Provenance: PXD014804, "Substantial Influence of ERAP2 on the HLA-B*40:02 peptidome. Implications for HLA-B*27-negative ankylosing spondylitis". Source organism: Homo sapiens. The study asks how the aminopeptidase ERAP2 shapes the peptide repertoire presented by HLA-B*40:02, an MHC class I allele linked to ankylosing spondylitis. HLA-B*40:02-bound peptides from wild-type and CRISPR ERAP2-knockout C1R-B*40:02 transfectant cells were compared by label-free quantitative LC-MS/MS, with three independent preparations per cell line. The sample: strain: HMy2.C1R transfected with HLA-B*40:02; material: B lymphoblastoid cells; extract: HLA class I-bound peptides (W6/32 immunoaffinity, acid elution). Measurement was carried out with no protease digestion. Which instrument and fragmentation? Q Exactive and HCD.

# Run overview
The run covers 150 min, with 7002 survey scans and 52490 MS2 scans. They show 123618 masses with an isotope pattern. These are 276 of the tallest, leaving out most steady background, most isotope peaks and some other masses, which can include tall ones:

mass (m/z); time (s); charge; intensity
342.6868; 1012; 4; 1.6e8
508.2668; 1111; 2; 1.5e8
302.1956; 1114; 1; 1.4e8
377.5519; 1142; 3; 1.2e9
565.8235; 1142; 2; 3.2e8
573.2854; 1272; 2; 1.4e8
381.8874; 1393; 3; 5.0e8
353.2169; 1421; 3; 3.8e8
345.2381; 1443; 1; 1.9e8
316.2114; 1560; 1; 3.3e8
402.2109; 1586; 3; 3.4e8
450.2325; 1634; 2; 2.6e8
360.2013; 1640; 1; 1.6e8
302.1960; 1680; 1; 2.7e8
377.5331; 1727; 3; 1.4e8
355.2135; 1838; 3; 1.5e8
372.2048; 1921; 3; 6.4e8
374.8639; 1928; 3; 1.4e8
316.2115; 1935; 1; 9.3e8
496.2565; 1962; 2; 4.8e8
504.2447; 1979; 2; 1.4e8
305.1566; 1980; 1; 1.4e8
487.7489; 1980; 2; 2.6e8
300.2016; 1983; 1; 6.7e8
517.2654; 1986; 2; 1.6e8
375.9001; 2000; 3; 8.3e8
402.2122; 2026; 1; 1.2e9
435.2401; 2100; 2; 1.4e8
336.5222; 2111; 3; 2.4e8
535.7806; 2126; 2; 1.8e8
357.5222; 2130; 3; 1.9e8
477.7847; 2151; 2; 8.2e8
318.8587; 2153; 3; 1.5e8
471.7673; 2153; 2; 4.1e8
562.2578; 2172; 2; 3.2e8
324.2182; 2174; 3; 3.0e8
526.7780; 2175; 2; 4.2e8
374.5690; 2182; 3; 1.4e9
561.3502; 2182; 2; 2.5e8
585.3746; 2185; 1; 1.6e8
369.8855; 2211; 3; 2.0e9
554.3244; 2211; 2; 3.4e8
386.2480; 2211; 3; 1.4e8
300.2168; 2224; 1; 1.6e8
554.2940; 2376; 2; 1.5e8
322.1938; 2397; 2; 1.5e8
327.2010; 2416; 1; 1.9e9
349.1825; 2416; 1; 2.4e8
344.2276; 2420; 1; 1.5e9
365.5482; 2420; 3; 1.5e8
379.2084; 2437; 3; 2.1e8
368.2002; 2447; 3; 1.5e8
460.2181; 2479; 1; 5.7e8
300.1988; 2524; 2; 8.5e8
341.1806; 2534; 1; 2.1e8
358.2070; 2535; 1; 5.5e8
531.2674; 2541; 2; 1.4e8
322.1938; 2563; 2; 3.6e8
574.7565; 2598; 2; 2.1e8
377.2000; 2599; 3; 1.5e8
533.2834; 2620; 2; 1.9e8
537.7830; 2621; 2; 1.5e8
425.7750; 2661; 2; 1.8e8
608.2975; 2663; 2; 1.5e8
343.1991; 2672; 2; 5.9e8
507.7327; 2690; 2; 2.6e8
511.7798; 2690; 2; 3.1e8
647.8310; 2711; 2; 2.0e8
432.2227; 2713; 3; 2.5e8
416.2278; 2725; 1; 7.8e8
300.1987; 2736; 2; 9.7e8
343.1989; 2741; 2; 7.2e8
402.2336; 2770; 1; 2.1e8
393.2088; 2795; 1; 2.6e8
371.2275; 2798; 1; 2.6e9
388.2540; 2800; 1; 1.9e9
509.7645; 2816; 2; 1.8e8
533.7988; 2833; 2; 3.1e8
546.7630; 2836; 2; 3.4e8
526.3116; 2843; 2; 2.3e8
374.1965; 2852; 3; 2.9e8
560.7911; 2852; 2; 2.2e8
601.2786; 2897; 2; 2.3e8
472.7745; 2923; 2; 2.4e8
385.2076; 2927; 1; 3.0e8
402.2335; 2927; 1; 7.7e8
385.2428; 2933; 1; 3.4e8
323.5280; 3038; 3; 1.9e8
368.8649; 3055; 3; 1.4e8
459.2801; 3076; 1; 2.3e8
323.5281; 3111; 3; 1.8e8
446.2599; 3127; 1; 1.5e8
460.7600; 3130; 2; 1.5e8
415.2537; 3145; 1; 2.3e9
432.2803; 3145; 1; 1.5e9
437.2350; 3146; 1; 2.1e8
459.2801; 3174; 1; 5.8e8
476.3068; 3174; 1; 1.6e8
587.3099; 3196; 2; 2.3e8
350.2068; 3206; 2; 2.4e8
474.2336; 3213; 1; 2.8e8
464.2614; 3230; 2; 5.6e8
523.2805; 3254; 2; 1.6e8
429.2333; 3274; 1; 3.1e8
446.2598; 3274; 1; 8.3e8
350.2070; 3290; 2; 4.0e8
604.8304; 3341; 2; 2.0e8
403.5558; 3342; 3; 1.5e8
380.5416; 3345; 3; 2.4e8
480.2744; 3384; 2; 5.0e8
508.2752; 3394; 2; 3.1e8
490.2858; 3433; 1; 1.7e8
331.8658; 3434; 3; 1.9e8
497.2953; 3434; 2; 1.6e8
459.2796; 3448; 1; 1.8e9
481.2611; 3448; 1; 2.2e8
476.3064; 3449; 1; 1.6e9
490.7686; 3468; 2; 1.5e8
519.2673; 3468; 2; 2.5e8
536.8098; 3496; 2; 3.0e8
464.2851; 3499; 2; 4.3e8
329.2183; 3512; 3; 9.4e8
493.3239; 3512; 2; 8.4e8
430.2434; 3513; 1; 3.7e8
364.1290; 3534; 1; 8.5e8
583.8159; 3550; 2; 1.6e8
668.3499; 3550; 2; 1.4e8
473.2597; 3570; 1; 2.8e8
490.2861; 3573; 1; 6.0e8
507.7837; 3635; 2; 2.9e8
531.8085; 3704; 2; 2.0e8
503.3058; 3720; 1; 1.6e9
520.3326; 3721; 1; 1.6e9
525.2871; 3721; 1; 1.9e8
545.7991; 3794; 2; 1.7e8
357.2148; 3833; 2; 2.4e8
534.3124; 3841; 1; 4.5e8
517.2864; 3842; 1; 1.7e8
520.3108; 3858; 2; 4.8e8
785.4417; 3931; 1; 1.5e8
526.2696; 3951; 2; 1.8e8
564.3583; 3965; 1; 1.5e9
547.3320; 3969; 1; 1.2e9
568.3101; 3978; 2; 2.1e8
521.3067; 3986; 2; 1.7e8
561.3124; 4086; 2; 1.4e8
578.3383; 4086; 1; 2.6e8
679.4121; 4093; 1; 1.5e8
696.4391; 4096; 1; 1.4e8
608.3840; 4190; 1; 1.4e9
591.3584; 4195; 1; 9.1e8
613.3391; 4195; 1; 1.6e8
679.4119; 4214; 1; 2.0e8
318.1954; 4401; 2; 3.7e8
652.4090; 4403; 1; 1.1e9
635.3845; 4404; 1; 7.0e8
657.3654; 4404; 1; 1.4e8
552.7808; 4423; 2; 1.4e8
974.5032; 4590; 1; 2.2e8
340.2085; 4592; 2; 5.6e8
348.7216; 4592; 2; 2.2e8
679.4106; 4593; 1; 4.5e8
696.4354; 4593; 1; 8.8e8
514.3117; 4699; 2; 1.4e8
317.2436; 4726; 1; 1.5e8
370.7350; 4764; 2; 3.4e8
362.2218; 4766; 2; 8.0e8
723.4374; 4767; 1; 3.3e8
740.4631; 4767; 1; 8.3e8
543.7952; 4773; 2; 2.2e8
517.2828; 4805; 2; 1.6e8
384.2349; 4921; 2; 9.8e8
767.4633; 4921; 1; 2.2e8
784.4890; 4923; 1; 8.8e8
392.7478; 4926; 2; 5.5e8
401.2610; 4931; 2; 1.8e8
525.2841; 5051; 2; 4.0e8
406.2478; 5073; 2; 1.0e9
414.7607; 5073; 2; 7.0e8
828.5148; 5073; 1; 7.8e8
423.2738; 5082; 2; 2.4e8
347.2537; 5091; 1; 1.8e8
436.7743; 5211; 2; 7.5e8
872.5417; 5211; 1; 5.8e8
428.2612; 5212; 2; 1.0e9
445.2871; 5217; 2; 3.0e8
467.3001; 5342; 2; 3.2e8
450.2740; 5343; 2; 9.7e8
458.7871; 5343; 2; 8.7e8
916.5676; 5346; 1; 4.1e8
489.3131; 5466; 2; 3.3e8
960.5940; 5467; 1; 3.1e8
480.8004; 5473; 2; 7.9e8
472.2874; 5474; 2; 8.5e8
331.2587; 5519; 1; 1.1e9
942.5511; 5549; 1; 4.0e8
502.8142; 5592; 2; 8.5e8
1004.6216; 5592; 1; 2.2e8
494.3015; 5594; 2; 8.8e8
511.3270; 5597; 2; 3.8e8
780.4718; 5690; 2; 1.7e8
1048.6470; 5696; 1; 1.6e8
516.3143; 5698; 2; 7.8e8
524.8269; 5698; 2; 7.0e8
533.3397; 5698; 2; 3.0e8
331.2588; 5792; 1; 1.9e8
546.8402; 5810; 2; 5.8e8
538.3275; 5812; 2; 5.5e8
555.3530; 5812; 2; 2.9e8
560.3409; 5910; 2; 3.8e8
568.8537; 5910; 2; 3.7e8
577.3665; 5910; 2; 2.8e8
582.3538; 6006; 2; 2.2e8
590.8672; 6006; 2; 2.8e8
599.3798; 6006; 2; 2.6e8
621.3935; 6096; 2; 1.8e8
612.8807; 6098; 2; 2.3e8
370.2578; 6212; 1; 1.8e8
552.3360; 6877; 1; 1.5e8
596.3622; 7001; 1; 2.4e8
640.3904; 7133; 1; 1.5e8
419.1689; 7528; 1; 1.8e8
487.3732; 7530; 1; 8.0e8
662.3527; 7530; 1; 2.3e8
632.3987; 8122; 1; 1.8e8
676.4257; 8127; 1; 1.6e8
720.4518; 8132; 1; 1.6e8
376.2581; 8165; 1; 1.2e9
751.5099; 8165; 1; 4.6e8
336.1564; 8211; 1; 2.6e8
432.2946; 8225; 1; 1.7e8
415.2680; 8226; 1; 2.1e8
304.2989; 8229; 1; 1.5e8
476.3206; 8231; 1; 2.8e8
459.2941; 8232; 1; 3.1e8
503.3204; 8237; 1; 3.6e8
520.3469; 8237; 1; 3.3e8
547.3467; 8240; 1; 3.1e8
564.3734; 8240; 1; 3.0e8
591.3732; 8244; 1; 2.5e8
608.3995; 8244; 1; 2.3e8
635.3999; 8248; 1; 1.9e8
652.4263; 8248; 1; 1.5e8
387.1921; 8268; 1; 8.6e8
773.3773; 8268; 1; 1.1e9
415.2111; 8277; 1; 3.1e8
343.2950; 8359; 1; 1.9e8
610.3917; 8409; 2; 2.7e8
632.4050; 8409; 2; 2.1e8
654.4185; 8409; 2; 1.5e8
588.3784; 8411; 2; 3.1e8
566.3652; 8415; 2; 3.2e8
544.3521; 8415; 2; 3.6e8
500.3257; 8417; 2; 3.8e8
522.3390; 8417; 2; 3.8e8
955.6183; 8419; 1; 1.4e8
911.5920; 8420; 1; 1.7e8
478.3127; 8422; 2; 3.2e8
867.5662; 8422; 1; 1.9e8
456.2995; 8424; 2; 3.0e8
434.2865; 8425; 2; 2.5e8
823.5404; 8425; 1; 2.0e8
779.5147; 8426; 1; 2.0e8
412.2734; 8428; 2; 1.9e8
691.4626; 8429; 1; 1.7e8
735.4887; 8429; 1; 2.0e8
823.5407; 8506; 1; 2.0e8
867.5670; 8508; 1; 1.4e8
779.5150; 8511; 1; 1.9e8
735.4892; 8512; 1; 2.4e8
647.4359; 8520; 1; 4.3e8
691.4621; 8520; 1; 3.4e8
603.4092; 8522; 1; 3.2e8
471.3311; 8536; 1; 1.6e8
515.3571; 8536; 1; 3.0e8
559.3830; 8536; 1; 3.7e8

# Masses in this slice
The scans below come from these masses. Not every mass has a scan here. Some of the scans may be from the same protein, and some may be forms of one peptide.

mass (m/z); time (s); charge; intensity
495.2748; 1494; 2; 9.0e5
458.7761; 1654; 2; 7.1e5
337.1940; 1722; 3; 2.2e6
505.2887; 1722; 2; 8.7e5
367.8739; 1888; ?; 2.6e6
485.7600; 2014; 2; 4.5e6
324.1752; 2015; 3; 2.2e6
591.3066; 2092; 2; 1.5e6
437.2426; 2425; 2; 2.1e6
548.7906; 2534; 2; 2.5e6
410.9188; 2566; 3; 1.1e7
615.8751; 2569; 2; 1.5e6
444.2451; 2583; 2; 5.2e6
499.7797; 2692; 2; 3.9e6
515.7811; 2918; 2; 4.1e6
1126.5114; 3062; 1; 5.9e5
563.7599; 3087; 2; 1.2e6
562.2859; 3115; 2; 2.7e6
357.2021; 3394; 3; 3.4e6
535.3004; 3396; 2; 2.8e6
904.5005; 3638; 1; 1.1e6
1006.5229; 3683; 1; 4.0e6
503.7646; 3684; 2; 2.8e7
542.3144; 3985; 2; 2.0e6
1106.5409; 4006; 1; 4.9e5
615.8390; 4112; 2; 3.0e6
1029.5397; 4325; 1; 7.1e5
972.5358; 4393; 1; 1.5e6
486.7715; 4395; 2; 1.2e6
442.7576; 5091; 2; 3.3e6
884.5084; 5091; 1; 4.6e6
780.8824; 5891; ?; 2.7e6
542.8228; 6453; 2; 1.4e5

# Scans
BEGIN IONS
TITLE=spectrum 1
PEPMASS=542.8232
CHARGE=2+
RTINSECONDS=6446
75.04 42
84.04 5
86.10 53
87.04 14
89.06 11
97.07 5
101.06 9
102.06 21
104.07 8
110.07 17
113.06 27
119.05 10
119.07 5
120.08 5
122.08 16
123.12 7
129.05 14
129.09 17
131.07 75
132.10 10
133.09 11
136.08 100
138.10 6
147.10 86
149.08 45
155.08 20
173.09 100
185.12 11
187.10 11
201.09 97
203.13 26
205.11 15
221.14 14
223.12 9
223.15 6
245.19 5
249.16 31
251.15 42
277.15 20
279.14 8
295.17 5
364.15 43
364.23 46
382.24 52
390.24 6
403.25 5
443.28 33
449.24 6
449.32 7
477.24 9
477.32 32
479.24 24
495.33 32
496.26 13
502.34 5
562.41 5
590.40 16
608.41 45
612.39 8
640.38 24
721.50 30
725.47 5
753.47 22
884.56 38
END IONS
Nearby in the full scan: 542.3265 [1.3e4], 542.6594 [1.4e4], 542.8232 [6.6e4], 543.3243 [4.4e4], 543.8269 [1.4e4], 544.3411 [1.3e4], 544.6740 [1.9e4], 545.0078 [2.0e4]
Possible peptides: {"AEYLILHLI": "very high"}
From: Mini-chromosome maintenance complex-binding protein (MCMBP, Q9BTE3)
What each peak is: 84.04 is E-H2O immonium, 86.10 is L/I immonium, 102.06 is E immonium, 110.07 is H immonium, 132.10 is y1, 136.08 is Y immonium, 173.09 is a2, 201.09 is b2, 223.15 is int LH-CO, 245.19 is y2, 249.16 is int YL-CO, 251.15 is int LH, 277.15 is int YL, 364.15 is b3, 364.23 is y3-H2O, 382.24 is y3, 390.24 is int YLI, 449.24 is a4, 477.24 is b4, 477.32 is y4-H2O, 495.33 is y4, 608.41 is y5, 721.50 is y6, 884.56 is y7

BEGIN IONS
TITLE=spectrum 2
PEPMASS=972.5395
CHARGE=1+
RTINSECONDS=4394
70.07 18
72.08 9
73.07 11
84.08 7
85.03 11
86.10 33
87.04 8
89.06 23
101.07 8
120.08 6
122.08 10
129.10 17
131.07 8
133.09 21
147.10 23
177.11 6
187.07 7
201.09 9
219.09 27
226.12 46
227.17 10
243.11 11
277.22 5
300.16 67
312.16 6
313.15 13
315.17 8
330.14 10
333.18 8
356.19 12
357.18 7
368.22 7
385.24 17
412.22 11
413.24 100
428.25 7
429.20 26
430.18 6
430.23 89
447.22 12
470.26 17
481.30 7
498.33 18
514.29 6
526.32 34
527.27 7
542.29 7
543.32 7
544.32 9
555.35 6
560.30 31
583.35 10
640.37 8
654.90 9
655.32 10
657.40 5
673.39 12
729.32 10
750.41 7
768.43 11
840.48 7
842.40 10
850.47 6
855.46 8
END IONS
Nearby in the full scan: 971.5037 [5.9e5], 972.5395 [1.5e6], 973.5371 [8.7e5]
Possible peptides: {"GEILIGGQSV": "very high"}
From: Fatty acid CoA ligase Acsl3 (ACSL3, O95573)
What each peak is: 72.08 is V immonium, 86.10 is L/I immonium, 101.07 is Q immonium, 187.07 is b2, 243.11 is int GGQ, 300.16 is b3, 315.17 is y3-H2O, 333.18 is y3, 356.19 is int IGGQ, 385.24 is a4, 413.24 is b4, 447.22 is y5, 498.33 is a5, 526.32 is b5, 542.29 is y6-H2O, 555.35 is a6, 560.30 is y6, 583.35 is b6, 640.37 is b7, 673.39 is y7, 750.41 is b8-H2O, 768.43 is b8, 855.46 is b9

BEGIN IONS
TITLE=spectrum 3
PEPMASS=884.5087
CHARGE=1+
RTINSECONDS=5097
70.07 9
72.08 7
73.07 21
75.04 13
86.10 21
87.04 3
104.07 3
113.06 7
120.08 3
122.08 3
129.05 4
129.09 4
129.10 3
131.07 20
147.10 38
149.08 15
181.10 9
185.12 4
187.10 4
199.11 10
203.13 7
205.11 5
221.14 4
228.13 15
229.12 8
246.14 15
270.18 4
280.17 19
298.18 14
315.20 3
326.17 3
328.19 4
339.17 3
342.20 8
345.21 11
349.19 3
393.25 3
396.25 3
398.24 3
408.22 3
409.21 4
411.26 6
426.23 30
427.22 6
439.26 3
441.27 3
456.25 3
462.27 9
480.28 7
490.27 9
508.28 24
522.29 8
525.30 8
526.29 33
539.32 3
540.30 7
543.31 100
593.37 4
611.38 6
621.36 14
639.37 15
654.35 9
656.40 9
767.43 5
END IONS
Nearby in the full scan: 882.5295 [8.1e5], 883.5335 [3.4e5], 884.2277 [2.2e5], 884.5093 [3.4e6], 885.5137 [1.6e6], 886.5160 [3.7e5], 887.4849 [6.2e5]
Possible peptides: {"LDIPTVQV": "very high"}
From: Probable ATP-dependent RNA helicase DDX49 (DDX49, Q9Y6V7)
What each peak is: 70.07 is P immonium, 72.08 is V immonium, 86.10 is L/I immonium, 181.10 is int PT-H2O, 199.11 is int PT, 228.13 is y2-H2O, 229.12 is b2, 246.14 is y2, 280.17 is int PTV-H2O, 298.18 is int PTV, 326.17 is int DIP, 342.20 is b3, 345.21 is y3, 426.23 is int PTVQ, 439.26 is b4, 522.29 is b5-H2O, 525.30 is y5-H2O, 526.29 is y5-NH3, 540.30 is b5, 543.31 is y5, 611.38 is a6, 621.36 is b6-H2O, 639.37 is b6, 656.40 is y6, 767.43 is b7

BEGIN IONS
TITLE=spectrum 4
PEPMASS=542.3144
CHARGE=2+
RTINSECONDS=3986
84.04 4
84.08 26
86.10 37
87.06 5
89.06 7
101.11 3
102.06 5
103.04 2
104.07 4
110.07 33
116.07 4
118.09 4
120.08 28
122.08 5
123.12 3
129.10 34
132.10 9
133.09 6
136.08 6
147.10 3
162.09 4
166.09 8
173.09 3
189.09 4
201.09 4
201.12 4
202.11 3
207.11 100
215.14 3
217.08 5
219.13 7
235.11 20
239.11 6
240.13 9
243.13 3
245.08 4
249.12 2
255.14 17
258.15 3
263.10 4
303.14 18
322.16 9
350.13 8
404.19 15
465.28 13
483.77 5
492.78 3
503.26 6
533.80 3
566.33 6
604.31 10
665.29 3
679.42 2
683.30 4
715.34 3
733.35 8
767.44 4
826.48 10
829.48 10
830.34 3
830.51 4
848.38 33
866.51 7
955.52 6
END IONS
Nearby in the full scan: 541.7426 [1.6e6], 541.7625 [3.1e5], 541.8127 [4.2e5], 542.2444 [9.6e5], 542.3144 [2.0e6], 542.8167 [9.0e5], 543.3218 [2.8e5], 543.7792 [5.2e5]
Possible peptides: {"KEFLTPLHV": "very high"}
From: Poly [ADP-ribose] polymerase tankyrase-2 (TNKS2, Q9H2K2)
What each peak is: 84.04 is E-H2O immonium, 84.08 is K-NH3 immonium, 86.10 is L/I immonium, 101.11 is a1, 102.06 is E immonium, 110.07 is H immonium, 118.09 is y1, 120.08 is F immonium, 240.13 is b2-H2O, 255.14 is y2, 258.15 is b2, 465.28 is y4, 483.77 is b8++, 533.80 is prec-NH3++, 566.33 is y5, 679.42 is y6, 826.48 is y7, 829.48 is b7, 955.52 is y8

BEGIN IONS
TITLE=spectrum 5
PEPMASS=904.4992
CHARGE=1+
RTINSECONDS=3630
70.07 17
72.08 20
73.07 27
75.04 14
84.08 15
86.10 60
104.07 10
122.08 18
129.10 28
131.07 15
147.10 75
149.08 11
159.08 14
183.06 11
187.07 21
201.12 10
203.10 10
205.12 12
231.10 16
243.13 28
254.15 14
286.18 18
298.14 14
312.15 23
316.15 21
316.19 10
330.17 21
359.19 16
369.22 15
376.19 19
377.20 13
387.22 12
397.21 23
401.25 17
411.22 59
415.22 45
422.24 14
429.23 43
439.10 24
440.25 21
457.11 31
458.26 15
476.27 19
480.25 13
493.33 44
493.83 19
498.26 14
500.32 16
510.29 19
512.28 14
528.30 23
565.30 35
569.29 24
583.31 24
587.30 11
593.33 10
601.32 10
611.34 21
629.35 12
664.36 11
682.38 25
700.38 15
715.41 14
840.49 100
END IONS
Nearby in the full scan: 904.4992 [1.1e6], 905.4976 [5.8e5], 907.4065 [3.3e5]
Possible peptides: {"IESVVTASV": "very high"}
From: Trafficking protein particle complex subunit 6A (TRAPPC6A, O75865)
What each peak is: 72.08 is V immonium, 86.10 is L/I immonium, 205.12 is y2, 243.13 is b2, 286.18 is int SVV, 298.14 is int ESV-H2O, 316.15 is int ESV, 330.17 is b3, 359.19 is y4-H2O, 377.20 is y4, 387.22 is int SVVT, 411.22 is b4-H2O, 415.22 is int ESVV, 429.23 is b4, 458.26 is y5-H2O, 476.27 is y5, 510.29 is b5-H2O, 528.30 is b5, 611.34 is b6-H2O, 629.35 is b6, 682.38 is b7-H2O, 700.38 is b7

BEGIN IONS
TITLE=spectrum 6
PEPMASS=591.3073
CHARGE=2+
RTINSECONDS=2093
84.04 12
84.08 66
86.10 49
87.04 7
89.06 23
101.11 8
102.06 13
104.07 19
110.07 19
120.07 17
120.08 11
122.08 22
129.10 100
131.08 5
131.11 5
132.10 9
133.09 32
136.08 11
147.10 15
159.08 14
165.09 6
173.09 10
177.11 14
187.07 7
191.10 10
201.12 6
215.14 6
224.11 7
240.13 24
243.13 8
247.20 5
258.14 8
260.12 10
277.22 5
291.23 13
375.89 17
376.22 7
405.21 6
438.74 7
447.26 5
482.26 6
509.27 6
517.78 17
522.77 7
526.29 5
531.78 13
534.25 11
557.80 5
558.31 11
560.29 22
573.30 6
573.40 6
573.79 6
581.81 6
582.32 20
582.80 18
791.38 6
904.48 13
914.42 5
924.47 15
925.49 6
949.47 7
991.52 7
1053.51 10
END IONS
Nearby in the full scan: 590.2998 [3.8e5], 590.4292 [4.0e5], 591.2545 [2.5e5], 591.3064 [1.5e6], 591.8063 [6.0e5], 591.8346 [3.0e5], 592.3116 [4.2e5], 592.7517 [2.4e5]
Possible peptides: {"KEFEKEISAT": "very high"}
From: Centromere-associated protein E (CENPE, Q02224)
What each peak is: 84.04 is E-H2O immonium, 84.08 is K-NH3 immonium, 86.10 is L/I immonium, 101.11 is a1, 102.06 is y1-H2O, 120.07 is y1, 120.08 is F immonium, 173.09 is y2-H2O, 191.10 is y2, 240.13 is b2-H2O, 258.14 is b2, 260.12 is y3-H2O, 405.21 is b3, 522.77 is b9-H2O++, 531.78 is b9++, 534.25 is b4, 582.80 is prec-NH3++, 904.48 is b7, 924.47 is y8, 991.52 is b8, 1053.51 is y9

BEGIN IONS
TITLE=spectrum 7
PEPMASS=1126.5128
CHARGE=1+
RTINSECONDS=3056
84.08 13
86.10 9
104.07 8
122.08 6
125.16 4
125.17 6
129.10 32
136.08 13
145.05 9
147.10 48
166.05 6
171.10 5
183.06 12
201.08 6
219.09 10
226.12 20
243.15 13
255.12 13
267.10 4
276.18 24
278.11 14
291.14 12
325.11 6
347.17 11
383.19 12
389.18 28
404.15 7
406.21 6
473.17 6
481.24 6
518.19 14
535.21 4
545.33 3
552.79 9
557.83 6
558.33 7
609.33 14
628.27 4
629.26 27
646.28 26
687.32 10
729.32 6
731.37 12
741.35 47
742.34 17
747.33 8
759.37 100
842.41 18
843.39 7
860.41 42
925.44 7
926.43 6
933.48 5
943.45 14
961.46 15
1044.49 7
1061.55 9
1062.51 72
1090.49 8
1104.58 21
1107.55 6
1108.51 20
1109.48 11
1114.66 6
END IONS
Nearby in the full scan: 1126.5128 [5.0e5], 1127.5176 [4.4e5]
Possible peptides: {"[Gln->pyro-Glu]-QEYNKLTTM[Oxidation]": "very high"}
From: Centrosomal protein of 57 kDa (CEP57, Q86XR8)
What each peak is: 84.08 is K-NH3 immonium, 86.10 is L/I immonium, 136.08 is Y immonium, 166.05 is y1, 243.15 is int NK, 267.10 is y2, 278.11 is int YN, 404.15 is b3, 406.21 is int YNK, 481.24 is y4, 518.19 is b4, 545.33 is y5-CH4SO, 609.33 is y5, 628.27 is b5-H2O, 629.26 is b5-NH3, 646.28 is b5, 731.37 is a6, 741.35 is b6-H2O, 742.34 is b6-NH3, 759.37 is b6, 842.41 is b7-H2O, 843.39 is b7-NH3, 860.41 is b7, 943.45 is b8-H2O, 961.46 is b8, 1062.51 is prec-CH4SO, 1108.51 is prec-H2O, 1109.48 is prec-NH3

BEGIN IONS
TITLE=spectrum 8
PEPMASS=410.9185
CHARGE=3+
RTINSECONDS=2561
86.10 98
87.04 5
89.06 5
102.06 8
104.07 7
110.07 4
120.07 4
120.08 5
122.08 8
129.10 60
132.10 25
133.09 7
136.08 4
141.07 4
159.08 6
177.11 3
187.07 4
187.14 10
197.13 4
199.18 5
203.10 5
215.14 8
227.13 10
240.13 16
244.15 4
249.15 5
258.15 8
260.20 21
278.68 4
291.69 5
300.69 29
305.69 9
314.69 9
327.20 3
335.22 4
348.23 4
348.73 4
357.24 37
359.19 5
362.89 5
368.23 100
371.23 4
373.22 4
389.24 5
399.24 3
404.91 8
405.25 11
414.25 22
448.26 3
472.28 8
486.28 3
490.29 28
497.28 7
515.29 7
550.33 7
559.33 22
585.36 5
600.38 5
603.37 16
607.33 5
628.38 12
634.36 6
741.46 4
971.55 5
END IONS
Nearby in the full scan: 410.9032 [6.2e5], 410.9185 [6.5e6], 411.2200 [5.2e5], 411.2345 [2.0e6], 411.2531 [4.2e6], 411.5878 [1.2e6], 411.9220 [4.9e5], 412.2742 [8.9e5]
Possible peptides: {"REKTLITEKL": "very high"}
From: Centromere-associated protein E (CENPE, Q02224)
What each peak is: 86.10 is L/I immonium, 102.06 is E immonium, 132.10 is y1, 187.14 is int TL-CO, 197.13 is int TL-H2O, 215.14 is int TL, 249.15 is b4-H2O++, 258.15 is b4++, 260.20 is y2, 305.69 is b5-H2O++, 314.69 is b5++, 359.19 is int EKT, 371.23 is b6++, 389.24 is y3, 404.91 is prec-H2O+++, 405.25 is prec-NH3+++, 414.25 is b3, 472.28 is y4-H2O, 486.28 is b8++, 490.29 is y4, 497.28 is b4-H2O, 515.29 is b4, 550.33 is b9++, 585.36 is y5-H2O, 600.38 is a5, 603.37 is y5, 628.38 is b5, 741.46 is b6, 971.55 is b8

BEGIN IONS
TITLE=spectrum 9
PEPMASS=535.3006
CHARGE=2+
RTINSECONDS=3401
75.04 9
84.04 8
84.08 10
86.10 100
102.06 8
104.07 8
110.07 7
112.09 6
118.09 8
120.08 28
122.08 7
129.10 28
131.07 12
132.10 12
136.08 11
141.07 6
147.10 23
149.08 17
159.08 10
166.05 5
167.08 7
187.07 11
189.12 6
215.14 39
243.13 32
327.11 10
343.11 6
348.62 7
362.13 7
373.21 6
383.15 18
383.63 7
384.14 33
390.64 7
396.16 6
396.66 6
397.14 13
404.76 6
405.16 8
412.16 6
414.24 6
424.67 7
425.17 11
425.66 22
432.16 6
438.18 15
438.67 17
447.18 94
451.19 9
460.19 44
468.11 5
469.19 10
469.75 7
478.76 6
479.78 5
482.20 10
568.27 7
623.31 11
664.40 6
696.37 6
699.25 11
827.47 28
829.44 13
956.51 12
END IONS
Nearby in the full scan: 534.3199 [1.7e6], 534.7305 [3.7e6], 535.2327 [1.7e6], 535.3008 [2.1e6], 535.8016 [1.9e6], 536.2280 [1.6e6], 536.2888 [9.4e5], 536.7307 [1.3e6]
Possible peptides: {"IEYFKEKL": "high"}
From: Mini-chromosome maintenance complex-binding protein (MCMBP, Q9BTE3)
What each peak is: 84.04 is E-H2O immonium, 84.08 is K-NH3 immonium, 86.10 is L/I immonium, 102.06 is E immonium, 120.08 is F immonium, 132.10 is y1, 136.08 is Y immonium, 215.14 is a2, 243.13 is b2, 414.24 is y6++, 469.75 is b7++, 478.76 is y7++, 568.27 is int EYFK, 664.40 is y5, 827.47 is y6, 956.51 is y7

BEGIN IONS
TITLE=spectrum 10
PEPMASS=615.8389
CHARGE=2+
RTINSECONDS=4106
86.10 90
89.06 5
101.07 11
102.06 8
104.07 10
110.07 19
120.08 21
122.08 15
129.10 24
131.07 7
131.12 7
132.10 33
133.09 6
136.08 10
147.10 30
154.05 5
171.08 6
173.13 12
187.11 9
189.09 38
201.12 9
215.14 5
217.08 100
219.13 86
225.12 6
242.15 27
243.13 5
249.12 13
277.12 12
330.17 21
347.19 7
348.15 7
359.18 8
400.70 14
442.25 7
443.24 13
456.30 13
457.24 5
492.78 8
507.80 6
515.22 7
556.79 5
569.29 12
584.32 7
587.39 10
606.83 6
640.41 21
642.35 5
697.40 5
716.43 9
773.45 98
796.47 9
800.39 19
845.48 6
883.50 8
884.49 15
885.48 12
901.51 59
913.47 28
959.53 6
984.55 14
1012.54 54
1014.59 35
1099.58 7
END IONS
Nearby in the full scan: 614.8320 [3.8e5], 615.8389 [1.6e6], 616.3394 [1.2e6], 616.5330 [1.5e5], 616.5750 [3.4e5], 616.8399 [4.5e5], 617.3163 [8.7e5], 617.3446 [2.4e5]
Possible peptides: {"SELQGERIVSL": "very high"}
From: E3 ubiquitin-protein ligase UBR5 (UBR5, O95071)
What each peak is: 86.10 is L/I immonium, 101.07 is Q immonium, 102.06 is E immonium, 132.10 is y1, 187.11 is int VS, 189.09 is a2, 201.12 is y2-H2O, 215.14 is int EL-CO, 217.08 is b2, 219.13 is y2, 225.12 is int EL-H2O, 242.15 is int LQ, 243.13 is int EL, 330.17 is b3, 400.70 is b7++, 442.25 is y8-H2O++, 456.30 is int RIVS, 457.24 is b8++, 507.80 is y9++, 606.83 is prec-H2O++, 716.43 is y6, 773.45 is y7, 800.39 is b7, 883.50 is y8-H2O, 884.49 is y8-NH3, 885.48 is a8, 901.51 is y8, 913.47 is b8, 984.55 is a9, 1012.54 is b9, 1014.59 is y9, 1099.58 is b10

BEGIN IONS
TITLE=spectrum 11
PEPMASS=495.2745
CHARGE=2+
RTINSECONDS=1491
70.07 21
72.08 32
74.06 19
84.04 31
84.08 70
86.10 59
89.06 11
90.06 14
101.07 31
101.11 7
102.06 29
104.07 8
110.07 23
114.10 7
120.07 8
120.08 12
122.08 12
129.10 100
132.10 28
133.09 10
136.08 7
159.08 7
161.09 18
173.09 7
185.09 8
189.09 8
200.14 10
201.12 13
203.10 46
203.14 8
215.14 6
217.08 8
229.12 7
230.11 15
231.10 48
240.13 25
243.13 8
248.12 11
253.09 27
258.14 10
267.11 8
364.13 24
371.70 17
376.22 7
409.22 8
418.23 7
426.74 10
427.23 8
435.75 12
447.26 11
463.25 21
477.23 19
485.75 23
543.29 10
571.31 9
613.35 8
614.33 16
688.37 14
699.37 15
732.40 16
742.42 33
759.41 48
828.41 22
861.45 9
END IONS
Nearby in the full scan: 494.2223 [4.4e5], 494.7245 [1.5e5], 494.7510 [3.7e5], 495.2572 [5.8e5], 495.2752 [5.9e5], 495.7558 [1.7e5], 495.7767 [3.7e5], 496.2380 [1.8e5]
Possible peptides: {"KEWVAKQT": "very high"}
From: Cytochrome c oxidase subunit 4 isoform 1, mitochondrial (COX4I1, P13073)
What each peak is: 72.08 is V immonium, 74.06 is T immonium, 84.04 is E-H2O immonium, 84.08 is K-NH3 immonium, 101.07 is Q immonium, 101.11 is a1, 102.06 is y1-H2O, 120.07 is y1, 230.11 is y2-H2O, 231.10 is y2-NH3, 240.13 is b2-H2O, 248.12 is y2, 258.14 is b2, 376.22 is y3, 426.74 is b7-H2O++, 427.23 is b7-NH3++, 435.75 is b7++, 447.26 is y4, 543.29 is b4, 614.33 is b5, 732.40 is y6, 861.45 is y7

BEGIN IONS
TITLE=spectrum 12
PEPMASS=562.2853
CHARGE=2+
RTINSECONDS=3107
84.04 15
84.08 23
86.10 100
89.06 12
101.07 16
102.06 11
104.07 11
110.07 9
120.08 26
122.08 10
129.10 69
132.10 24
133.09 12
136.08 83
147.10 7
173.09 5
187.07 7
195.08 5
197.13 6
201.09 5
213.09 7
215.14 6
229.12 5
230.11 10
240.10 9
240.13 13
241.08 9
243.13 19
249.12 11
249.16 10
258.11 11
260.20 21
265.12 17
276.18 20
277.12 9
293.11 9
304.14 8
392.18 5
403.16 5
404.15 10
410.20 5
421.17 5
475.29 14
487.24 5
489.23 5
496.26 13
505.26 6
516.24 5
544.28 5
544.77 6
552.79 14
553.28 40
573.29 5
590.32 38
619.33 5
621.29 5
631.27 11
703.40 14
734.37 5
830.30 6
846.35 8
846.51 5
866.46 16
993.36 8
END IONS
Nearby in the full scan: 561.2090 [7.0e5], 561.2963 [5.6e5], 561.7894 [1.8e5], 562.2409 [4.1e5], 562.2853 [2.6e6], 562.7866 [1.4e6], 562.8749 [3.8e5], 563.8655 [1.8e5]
Possible peptides: {"QEYIDSQKL": "very high"}
From: Centromere-associated protein E (CENPE, Q02224)
What each peak is: 84.04 is E-H2O immonium, 84.08 is K-NH3 immonium, 86.10 is L/I immonium, 101.07 is a1, 102.06 is E immonium, 132.10 is y1, 136.08 is Y immonium, 229.12 is int ID, 230.11 is a2, 240.10 is b2-H2O, 241.08 is b2-NH3, 258.11 is b2, 260.20 is y2, 265.12 is int EY-CO, 293.11 is int EY, 392.18 is int YID, 403.16 is b3-H2O, 404.15 is b3-NH3, 421.17 is b3, 475.29 is y4, 516.24 is b4-H2O, 553.28 is prec-H2O++, 590.32 is y5, 631.27 is b5-H2O, 703.40 is y6, 866.46 is y7

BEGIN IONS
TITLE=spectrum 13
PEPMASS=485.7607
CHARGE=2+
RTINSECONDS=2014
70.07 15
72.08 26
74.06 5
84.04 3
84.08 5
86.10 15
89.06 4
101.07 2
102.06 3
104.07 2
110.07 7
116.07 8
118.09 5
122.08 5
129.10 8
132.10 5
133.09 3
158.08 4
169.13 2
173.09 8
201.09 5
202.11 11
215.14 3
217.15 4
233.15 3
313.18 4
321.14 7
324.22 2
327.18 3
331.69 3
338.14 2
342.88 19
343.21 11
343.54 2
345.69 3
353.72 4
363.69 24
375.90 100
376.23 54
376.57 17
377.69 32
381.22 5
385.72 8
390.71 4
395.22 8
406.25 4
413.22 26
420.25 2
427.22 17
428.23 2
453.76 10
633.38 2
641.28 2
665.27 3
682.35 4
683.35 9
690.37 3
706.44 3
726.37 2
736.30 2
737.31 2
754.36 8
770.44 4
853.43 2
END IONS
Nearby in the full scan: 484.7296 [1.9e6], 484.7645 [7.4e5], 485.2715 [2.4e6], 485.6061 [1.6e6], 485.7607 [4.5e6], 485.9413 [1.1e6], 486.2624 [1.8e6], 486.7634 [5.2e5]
Possible peptides: {"AEHRM[Oxidation]LVV": "very high"}
From: E3 ubiquitin-protein ligase UBR5 (UBR5, O95071)
What each peak is: 72.08 is V immonium, 84.04 is E-H2O immonium, 86.10 is L/I immonium, 102.06 is E immonium, 110.07 is H immonium, 118.09 is y1, 173.09 is a2, 201.09 is b2, 217.15 is y2, 321.14 is b5++, 338.14 is b3, 353.72 is y6-CH4SO++, 377.69 is b6++, 385.72 is y6++, 427.22 is b7++, 453.76 is prec-CH4SO++, 633.38 is y5, 641.28 is b5, 690.37 is b6-CH4SO, 706.44 is y6-CH4SO, 726.37 is a6, 754.36 is b6, 770.44 is y6, 853.43 is b7

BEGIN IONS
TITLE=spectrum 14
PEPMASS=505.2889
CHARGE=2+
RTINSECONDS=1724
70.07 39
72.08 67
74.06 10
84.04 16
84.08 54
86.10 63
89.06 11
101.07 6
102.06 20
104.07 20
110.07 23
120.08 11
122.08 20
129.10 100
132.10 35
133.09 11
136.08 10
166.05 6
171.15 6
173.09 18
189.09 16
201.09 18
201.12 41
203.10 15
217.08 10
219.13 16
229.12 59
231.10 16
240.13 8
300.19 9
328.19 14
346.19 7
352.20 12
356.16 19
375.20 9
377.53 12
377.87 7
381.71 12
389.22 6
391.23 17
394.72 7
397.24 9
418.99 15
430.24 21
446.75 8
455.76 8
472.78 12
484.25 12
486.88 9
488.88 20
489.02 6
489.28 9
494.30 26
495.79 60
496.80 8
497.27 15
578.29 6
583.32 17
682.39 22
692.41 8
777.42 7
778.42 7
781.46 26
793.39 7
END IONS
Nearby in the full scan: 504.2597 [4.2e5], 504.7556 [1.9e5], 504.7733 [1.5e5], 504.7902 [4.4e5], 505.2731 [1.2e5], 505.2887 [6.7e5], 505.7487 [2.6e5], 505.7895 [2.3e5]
Possible peptides: {"VEVVVKHEA": "very high"}
From: Poly [ADP-ribose] polymerase tankyrase-2 (TNKS2, Q9H2K2)
What each peak is: 72.08 is V immonium, 84.04 is E-H2O immonium, 84.08 is K-NH3 immonium, 102.06 is E immonium, 110.07 is H immonium, 201.09 is y2-H2O, 201.12 is a2, 229.12 is b2, 300.19 is a3, 328.19 is b3, 356.16 is y3, 391.23 is y7++, 446.75 is y8-H2O++, 455.76 is y8++, 484.25 is y4, 583.32 is y5, 682.39 is y6, 781.46 is y7

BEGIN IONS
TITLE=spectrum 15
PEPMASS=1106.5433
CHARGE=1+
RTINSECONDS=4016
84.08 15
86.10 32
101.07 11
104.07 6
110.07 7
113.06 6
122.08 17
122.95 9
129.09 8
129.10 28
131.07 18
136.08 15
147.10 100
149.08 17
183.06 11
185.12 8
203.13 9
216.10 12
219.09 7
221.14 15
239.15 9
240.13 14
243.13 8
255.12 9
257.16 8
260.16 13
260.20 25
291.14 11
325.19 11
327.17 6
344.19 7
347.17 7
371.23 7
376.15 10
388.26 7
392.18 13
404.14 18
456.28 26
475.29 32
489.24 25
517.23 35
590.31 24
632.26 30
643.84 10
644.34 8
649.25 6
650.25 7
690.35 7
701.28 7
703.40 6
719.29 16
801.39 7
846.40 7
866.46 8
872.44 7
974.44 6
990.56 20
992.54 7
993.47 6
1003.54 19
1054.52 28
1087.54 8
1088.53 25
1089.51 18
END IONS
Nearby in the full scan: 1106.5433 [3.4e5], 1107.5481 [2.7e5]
Against scan 12, the neutral mass is about 17.02 Da lighter. Shared peaks include scan 12's y2, y4, y5, y6 and y7. Moved by the same mass: that scan's b3 to 404.14.
Possible peptides: {"[Gln->pyro-Glu]-QEYIDSQKL": "high"}
From: Centromere-associated protein E (CENPE, Q02224)
What each peak is: 84.08 is K-NH3 immonium, 86.10 is L/I immonium, 101.07 is Q immonium, 136.08 is Y immonium, 260.20 is y2, 344.19 is int SQK, 376.15 is a3, 388.26 is y3, 404.14 is b3, 475.29 is y4, 489.24 is a4, 517.23 is b4, 590.31 is y5, 632.26 is b5, 701.28 is b6-H2O, 703.40 is y6, 719.29 is b6, 866.46 is y7, 1088.53 is prec-H2O, 1089.51 is prec-NH3

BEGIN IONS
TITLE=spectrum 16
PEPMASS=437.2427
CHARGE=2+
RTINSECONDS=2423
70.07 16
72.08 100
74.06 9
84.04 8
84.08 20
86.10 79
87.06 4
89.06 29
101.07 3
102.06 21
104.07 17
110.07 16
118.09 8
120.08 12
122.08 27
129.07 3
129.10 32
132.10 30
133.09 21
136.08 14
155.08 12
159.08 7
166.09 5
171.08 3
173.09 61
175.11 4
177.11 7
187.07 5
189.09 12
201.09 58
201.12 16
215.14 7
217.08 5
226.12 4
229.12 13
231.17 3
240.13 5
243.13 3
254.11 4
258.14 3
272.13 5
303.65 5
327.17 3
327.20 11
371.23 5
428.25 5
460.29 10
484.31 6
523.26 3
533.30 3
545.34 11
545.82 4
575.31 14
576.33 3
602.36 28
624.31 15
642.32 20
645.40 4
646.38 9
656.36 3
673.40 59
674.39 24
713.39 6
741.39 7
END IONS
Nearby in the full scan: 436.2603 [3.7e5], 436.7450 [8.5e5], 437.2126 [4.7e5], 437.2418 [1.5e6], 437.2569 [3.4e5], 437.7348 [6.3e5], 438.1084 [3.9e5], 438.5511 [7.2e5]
Possible peptides: {"AEAGGSRLL": "high"}
From: Germinal-center associated nuclear protein (MCM3AP, O60318)
What each peak is: 84.04 is E-H2O immonium, 86.10 is L/I immonium, 102.06 is E immonium, 132.10 is y1, 173.09 is a2, 201.09 is b2, 254.11 is b3-H2O, 272.13 is b3, 545.34 is y5, 602.36 is y6, 673.40 is y7

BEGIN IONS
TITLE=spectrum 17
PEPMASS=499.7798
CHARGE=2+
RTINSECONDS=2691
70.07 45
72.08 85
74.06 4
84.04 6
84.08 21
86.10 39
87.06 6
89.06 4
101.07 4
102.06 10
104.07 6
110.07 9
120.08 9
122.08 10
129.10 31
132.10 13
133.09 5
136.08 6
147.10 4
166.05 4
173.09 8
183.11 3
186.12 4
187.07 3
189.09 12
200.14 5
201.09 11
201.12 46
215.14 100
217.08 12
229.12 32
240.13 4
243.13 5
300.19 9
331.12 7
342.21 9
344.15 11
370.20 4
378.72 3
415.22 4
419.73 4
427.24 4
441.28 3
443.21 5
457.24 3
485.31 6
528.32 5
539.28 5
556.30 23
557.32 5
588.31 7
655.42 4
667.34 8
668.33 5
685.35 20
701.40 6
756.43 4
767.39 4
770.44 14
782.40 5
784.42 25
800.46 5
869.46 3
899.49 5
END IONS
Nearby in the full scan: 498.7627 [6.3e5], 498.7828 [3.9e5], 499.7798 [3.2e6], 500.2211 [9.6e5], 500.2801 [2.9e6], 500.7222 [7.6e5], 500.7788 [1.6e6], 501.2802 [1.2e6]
Possible peptides: {"VEDVKNVPV": "very high"}
From: E3 ubiquitin-protein ligase UBR5 (UBR5, O95071)
What each peak is: 70.07 is P immonium, 72.08 is V immonium, 84.04 is E-H2O immonium, 84.08 is K-NH3 immonium, 87.06 is N immonium, 102.06 is E immonium, 201.12 is a2, 215.14 is y2, 229.12 is b2, 342.21 is int VKN, 344.15 is b3, 415.22 is a4, 441.28 is int VKNV, 443.21 is b4, 457.24 is int DVKN, 655.42 is y6, 667.34 is b6-H2O, 685.35 is b6, 756.43 is a7, 767.39 is b7-NH3, 770.44 is y7, 784.42 is b7, 899.49 is y8

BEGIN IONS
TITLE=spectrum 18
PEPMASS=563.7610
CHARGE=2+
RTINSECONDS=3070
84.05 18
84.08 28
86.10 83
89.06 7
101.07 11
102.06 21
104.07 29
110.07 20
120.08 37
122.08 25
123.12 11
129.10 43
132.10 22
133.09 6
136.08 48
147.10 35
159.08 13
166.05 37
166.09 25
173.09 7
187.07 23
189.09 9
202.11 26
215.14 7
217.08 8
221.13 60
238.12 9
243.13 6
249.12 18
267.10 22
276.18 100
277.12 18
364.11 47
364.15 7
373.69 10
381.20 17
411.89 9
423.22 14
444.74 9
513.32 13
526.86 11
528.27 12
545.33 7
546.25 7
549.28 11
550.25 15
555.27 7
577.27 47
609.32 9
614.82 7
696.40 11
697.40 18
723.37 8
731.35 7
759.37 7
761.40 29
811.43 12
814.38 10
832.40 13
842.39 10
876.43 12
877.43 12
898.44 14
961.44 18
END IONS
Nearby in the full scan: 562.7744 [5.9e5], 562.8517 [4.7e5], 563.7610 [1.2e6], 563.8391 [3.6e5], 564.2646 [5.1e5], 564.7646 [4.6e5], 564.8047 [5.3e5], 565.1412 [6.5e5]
Possible peptides: {"REGYAPGTEF": "moderate", "[Gln->pyro-Glu]-QEYNKLTTM[Oxidation]": "very low"}
What each peak is under the best match: 84.05 is E-H2O immonium, 102.06 is E immonium, 120.08 is F immonium, 136.08 is Y immonium, 166.09 is y1, 277.12 is y2-H2O, 549.28 is a5, 550.25 is y5, 577.27 is b5, 731.35 is b7, 814.38 is b8-H2O, 832.40 is b8, 961.44 is b9

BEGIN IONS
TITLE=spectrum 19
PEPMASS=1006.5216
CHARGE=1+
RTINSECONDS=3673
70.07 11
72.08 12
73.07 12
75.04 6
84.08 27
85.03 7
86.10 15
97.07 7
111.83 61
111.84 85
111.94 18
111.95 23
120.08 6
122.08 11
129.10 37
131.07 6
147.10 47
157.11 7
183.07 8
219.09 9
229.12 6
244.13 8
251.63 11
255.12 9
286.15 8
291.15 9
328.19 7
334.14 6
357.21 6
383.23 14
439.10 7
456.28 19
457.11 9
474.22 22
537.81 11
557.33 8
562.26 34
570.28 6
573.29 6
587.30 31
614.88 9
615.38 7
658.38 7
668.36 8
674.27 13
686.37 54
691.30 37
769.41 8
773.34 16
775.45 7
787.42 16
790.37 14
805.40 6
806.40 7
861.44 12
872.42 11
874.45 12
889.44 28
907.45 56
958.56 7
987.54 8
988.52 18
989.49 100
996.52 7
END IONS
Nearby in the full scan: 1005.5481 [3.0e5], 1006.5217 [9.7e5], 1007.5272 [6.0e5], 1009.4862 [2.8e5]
Possible peptides: {"REFEEVVV": "high"}
From: Telomeric repeat-binding factor 2-interacting protein 1 (TERF2IP, Q9NYB0)
What each peak is: 72.08 is V immonium, 120.08 is F immonium, 286.15 is b2, 328.19 is int EVV, 562.26 is b4, 691.30 is b5, 773.34 is b6-NH3, 790.37 is b6, 861.44 is a7, 872.42 is b7-NH3, 889.44 is b7, 988.52 is prec-H2O, 989.49 is prec-NH3

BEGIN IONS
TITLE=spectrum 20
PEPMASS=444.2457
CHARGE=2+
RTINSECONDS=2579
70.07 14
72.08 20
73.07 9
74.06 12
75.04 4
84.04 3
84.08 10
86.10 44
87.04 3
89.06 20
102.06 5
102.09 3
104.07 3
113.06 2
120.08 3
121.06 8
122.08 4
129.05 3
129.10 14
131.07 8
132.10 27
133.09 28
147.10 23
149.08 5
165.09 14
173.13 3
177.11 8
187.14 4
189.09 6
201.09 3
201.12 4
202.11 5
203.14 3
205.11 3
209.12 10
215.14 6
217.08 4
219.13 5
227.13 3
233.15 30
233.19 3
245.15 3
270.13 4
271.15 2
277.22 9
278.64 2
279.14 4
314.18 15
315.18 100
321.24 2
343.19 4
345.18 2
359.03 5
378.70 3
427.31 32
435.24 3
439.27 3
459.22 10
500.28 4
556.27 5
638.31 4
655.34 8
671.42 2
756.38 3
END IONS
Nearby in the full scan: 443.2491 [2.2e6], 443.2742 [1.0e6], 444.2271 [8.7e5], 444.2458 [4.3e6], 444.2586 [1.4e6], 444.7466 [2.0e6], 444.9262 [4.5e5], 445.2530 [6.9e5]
Possible peptides: {"SEKNPVTL": "very high"}
From: Spindle and kinetochore-associated protein 2 (SKA2, Q8WVK7)
What each peak is: 70.07 is P immonium, 72.08 is V immonium, 74.06 is T immonium, 84.04 is E-H2O immonium, 84.08 is K-NH3 immonium, 86.10 is L/I immonium, 102.06 is E immonium, 132.10 is y1, 189.09 is a2, 215.14 is y2-H2O, 217.08 is b2, 233.15 is y2, 270.13 is b5-NH3++, 278.64 is b5++, 345.18 is b3, 378.70 is b7++, 435.24 is prec-H2O++, 439.27 is int KNPV, 459.22 is b4, 556.27 is b5, 638.31 is b6-NH3, 655.34 is b6, 671.42 is y6

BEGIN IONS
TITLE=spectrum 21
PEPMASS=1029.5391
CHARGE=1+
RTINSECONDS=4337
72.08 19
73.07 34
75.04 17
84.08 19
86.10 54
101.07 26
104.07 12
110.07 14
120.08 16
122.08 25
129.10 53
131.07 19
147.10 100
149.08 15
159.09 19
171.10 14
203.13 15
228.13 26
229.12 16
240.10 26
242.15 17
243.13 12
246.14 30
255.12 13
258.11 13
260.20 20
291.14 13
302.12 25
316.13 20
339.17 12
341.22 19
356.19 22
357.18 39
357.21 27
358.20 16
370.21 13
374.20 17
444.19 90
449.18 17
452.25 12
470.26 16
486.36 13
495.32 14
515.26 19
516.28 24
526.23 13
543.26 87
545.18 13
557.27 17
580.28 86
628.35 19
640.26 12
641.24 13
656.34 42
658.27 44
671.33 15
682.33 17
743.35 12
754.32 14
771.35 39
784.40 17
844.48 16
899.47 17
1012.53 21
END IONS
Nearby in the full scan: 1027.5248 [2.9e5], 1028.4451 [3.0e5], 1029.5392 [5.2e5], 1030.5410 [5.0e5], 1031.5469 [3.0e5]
Possible peptides: {"WEQVIQQV": "very high"}
From: Zinc finger protein 106 (ZNF106, Q9H2Y7)
What each peak is: 72.08 is V immonium, 86.10 is L/I immonium, 101.07 is Q immonium, 159.09 is W immonium, 228.13 is y2-H2O, 246.14 is y2, 316.13 is b2, 339.17 is int EQV-H2O, 341.22 is int QVI, 356.19 is y3-H2O, 357.18 is int EQV, 370.21 is int IQQ, 374.20 is y3, 444.19 is b3, 470.26 is y4-NH3, 515.26 is a4, 526.23 is b4-NH3, 543.26 is b4, 628.35 is a5, 656.34 is b5, 784.40 is b6

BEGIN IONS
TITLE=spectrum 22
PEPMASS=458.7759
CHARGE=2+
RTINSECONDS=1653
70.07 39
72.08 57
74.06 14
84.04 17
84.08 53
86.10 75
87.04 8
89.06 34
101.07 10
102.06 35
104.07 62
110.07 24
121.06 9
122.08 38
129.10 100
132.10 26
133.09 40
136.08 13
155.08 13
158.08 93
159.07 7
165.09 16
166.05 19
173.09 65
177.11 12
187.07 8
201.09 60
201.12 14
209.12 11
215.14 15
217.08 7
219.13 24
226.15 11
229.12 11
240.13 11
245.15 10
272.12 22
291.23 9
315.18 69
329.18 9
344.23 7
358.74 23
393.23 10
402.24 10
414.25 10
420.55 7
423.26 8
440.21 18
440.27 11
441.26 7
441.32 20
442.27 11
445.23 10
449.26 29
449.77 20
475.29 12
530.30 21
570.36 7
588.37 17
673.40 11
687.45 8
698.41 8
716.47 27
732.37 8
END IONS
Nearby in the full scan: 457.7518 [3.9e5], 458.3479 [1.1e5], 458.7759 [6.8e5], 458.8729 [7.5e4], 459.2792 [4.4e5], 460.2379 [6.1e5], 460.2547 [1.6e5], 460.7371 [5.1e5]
Possible peptides: {"AEKLKQSL": "very high"}
From: Large ribosomal subunit protein eL38 (RPL38, P63173)
What each peak is: 84.04 is E-H2O immonium, 84.08 is K-NH3 immonium, 86.10 is L/I immonium, 101.07 is Q immonium, 102.06 is E immonium, 132.10 is y1, 173.09 is a2, 201.09 is b2, 201.12 is y2-H2O, 219.13 is y2, 329.18 is b3, 358.74 is y6++, 393.23 is b7++, 414.25 is y7-H2O++, 423.26 is y7++, 442.27 is b4, 449.77 is prec-H2O++, 475.29 is y4, 570.36 is b5, 588.37 is y5, 698.41 is b6, 716.47 is y6

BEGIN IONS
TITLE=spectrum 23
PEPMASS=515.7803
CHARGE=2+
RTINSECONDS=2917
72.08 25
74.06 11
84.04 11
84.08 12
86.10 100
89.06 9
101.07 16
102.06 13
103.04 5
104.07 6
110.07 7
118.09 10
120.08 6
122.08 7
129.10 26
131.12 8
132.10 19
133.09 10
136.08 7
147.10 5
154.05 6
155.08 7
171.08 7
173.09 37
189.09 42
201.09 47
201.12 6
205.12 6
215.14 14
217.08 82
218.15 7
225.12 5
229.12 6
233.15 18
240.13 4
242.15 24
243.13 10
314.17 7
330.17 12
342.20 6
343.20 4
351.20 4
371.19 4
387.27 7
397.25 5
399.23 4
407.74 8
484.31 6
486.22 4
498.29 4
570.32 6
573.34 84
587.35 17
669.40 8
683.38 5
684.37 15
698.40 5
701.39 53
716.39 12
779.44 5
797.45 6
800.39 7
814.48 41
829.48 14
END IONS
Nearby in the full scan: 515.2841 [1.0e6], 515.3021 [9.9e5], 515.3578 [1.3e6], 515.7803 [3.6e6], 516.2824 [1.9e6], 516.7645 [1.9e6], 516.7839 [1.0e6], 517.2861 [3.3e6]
Against scan 10, the neutral mass is about 200.12 Da lighter. The peaks in common include that scan's b2, b3 and b7. Shifted by that mass, divided by the ion's charge: that scan's y7 to 573.34 (y5 here), y8 to 701.39 (y6 here), y9 to 814.48 (y7 here), y9++ to 407.74 (y7++ here).
Possible peptides: {"SELQGERIV": "very high"}
From: E3 ubiquitin-protein ligase UBR5 (UBR5, O95071)
What each peak is: 72.08 is V immonium, 84.04 is E-H2O immonium, 86.10 is L/I immonium, 101.07 is Q immonium, 102.06 is E immonium, 118.09 is y1, 189.09 is a2, 215.14 is int EL-CO, 217.08 is b2, 225.12 is int EL-H2O, 242.15 is int LQ, 243.13 is int EL, 330.17 is b3, 342.20 is y6-H2O++, 351.20 is y6++, 371.19 is int ELQ, 387.27 is y3, 399.23 is y7-NH3++, 407.74 is y7++, 573.34 is y5, 683.38 is y6-H2O, 684.37 is y6-NH3, 701.39 is y6, 797.45 is y7-NH3, 800.39 is b7, 814.48 is y7

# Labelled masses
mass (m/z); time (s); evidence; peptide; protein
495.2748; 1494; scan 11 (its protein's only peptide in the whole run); KEWVAKQT; COX4I1 (rests on one peptide)
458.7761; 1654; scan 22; AEKLKQSL; RPL38
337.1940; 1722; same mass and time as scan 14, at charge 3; VEVVVKHEA; TNKS2
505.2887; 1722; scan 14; VEVVVKHEA; TNKS2
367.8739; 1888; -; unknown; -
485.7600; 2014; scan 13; AEHRM[Oxidation]LVV; UBR5
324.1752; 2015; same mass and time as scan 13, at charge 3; AEHRM[Oxidation]LVV; UBR5
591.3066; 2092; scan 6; KEFEKEISAT; CENPE
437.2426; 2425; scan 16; AEAGGSRLL; MCM3AP
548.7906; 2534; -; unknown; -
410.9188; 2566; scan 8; REKTLITEKL; CENPE
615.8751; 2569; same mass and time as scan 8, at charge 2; REKTLITEKL; CENPE
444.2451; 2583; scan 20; SEKNPVTL; SKA2
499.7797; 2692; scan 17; VEDVKNVPV; UBR5
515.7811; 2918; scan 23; SELQGERIV; UBR5
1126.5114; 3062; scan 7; [Gln->pyro-Glu]-QEYNKLTTM[Oxidation]; CEP57
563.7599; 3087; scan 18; REGYAPGTEF (uncertain); -
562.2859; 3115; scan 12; QEYIDSQKL; CENPE
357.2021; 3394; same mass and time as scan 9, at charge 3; IEYFKEKL; MCMBP
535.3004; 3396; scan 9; IEYFKEKL; MCMBP
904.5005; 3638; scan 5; IESVVTASV; TRAPPC6A
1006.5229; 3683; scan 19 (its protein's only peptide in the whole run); REFEEVVV; TERF2IP (rests on one peptide)
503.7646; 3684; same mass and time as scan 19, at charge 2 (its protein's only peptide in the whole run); REFEEVVV; TERF2IP (rests on one peptide)
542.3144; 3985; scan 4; KEFLTPLHV; TNKS2
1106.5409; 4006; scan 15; [Gln->pyro-Glu]-QEYIDSQKL; CENPE
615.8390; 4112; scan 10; SELQGERIVSL; UBR5
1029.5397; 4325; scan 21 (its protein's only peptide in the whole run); WEQVIQQV; ZNF106 (rests on one peptide)
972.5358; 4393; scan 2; GEILIGGQSV; ACSL3
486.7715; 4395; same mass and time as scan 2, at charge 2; GEILIGGQSV; ACSL3
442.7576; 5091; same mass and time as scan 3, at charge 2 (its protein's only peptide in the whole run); LDIPTVQV; DDX49 (rests on one peptide)
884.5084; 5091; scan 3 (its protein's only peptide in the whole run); LDIPTVQV; DDX49 (rests on one peptide)
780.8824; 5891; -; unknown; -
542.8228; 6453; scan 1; AEYLILHLI; MCMBP

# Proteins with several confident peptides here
- Scans 1 and 9: 2 peptides of Mini-chromosome maintenance complex-binding protein (MCMBP, Q9BTE3). These scans cover residues 33-40 and 366-374 of its 642 residues.
- Scans 4 and 14: 2 peptides of Poly [ADP-ribose] polymerase tankyrase-2 (TNKS2, Q9H2K2). These scans cover residues 398-406 and 416-424 of its 1166 residues.
- Scans 6, 8, 12 and 15: 3 peptides of Centromere-associated protein E (CENPE, Q02224). These scans cover residues 595-603, 908-917 and 2476-2485 of its 2701 residues.
- Scans 10, 13, 17 and 23: 4 peptides of E3 ubiquitin-protein ligase UBR5 (UBR5, O95071). These scans cover residues 466-476, 659-667 and 2639-2646 of its 2799 residues.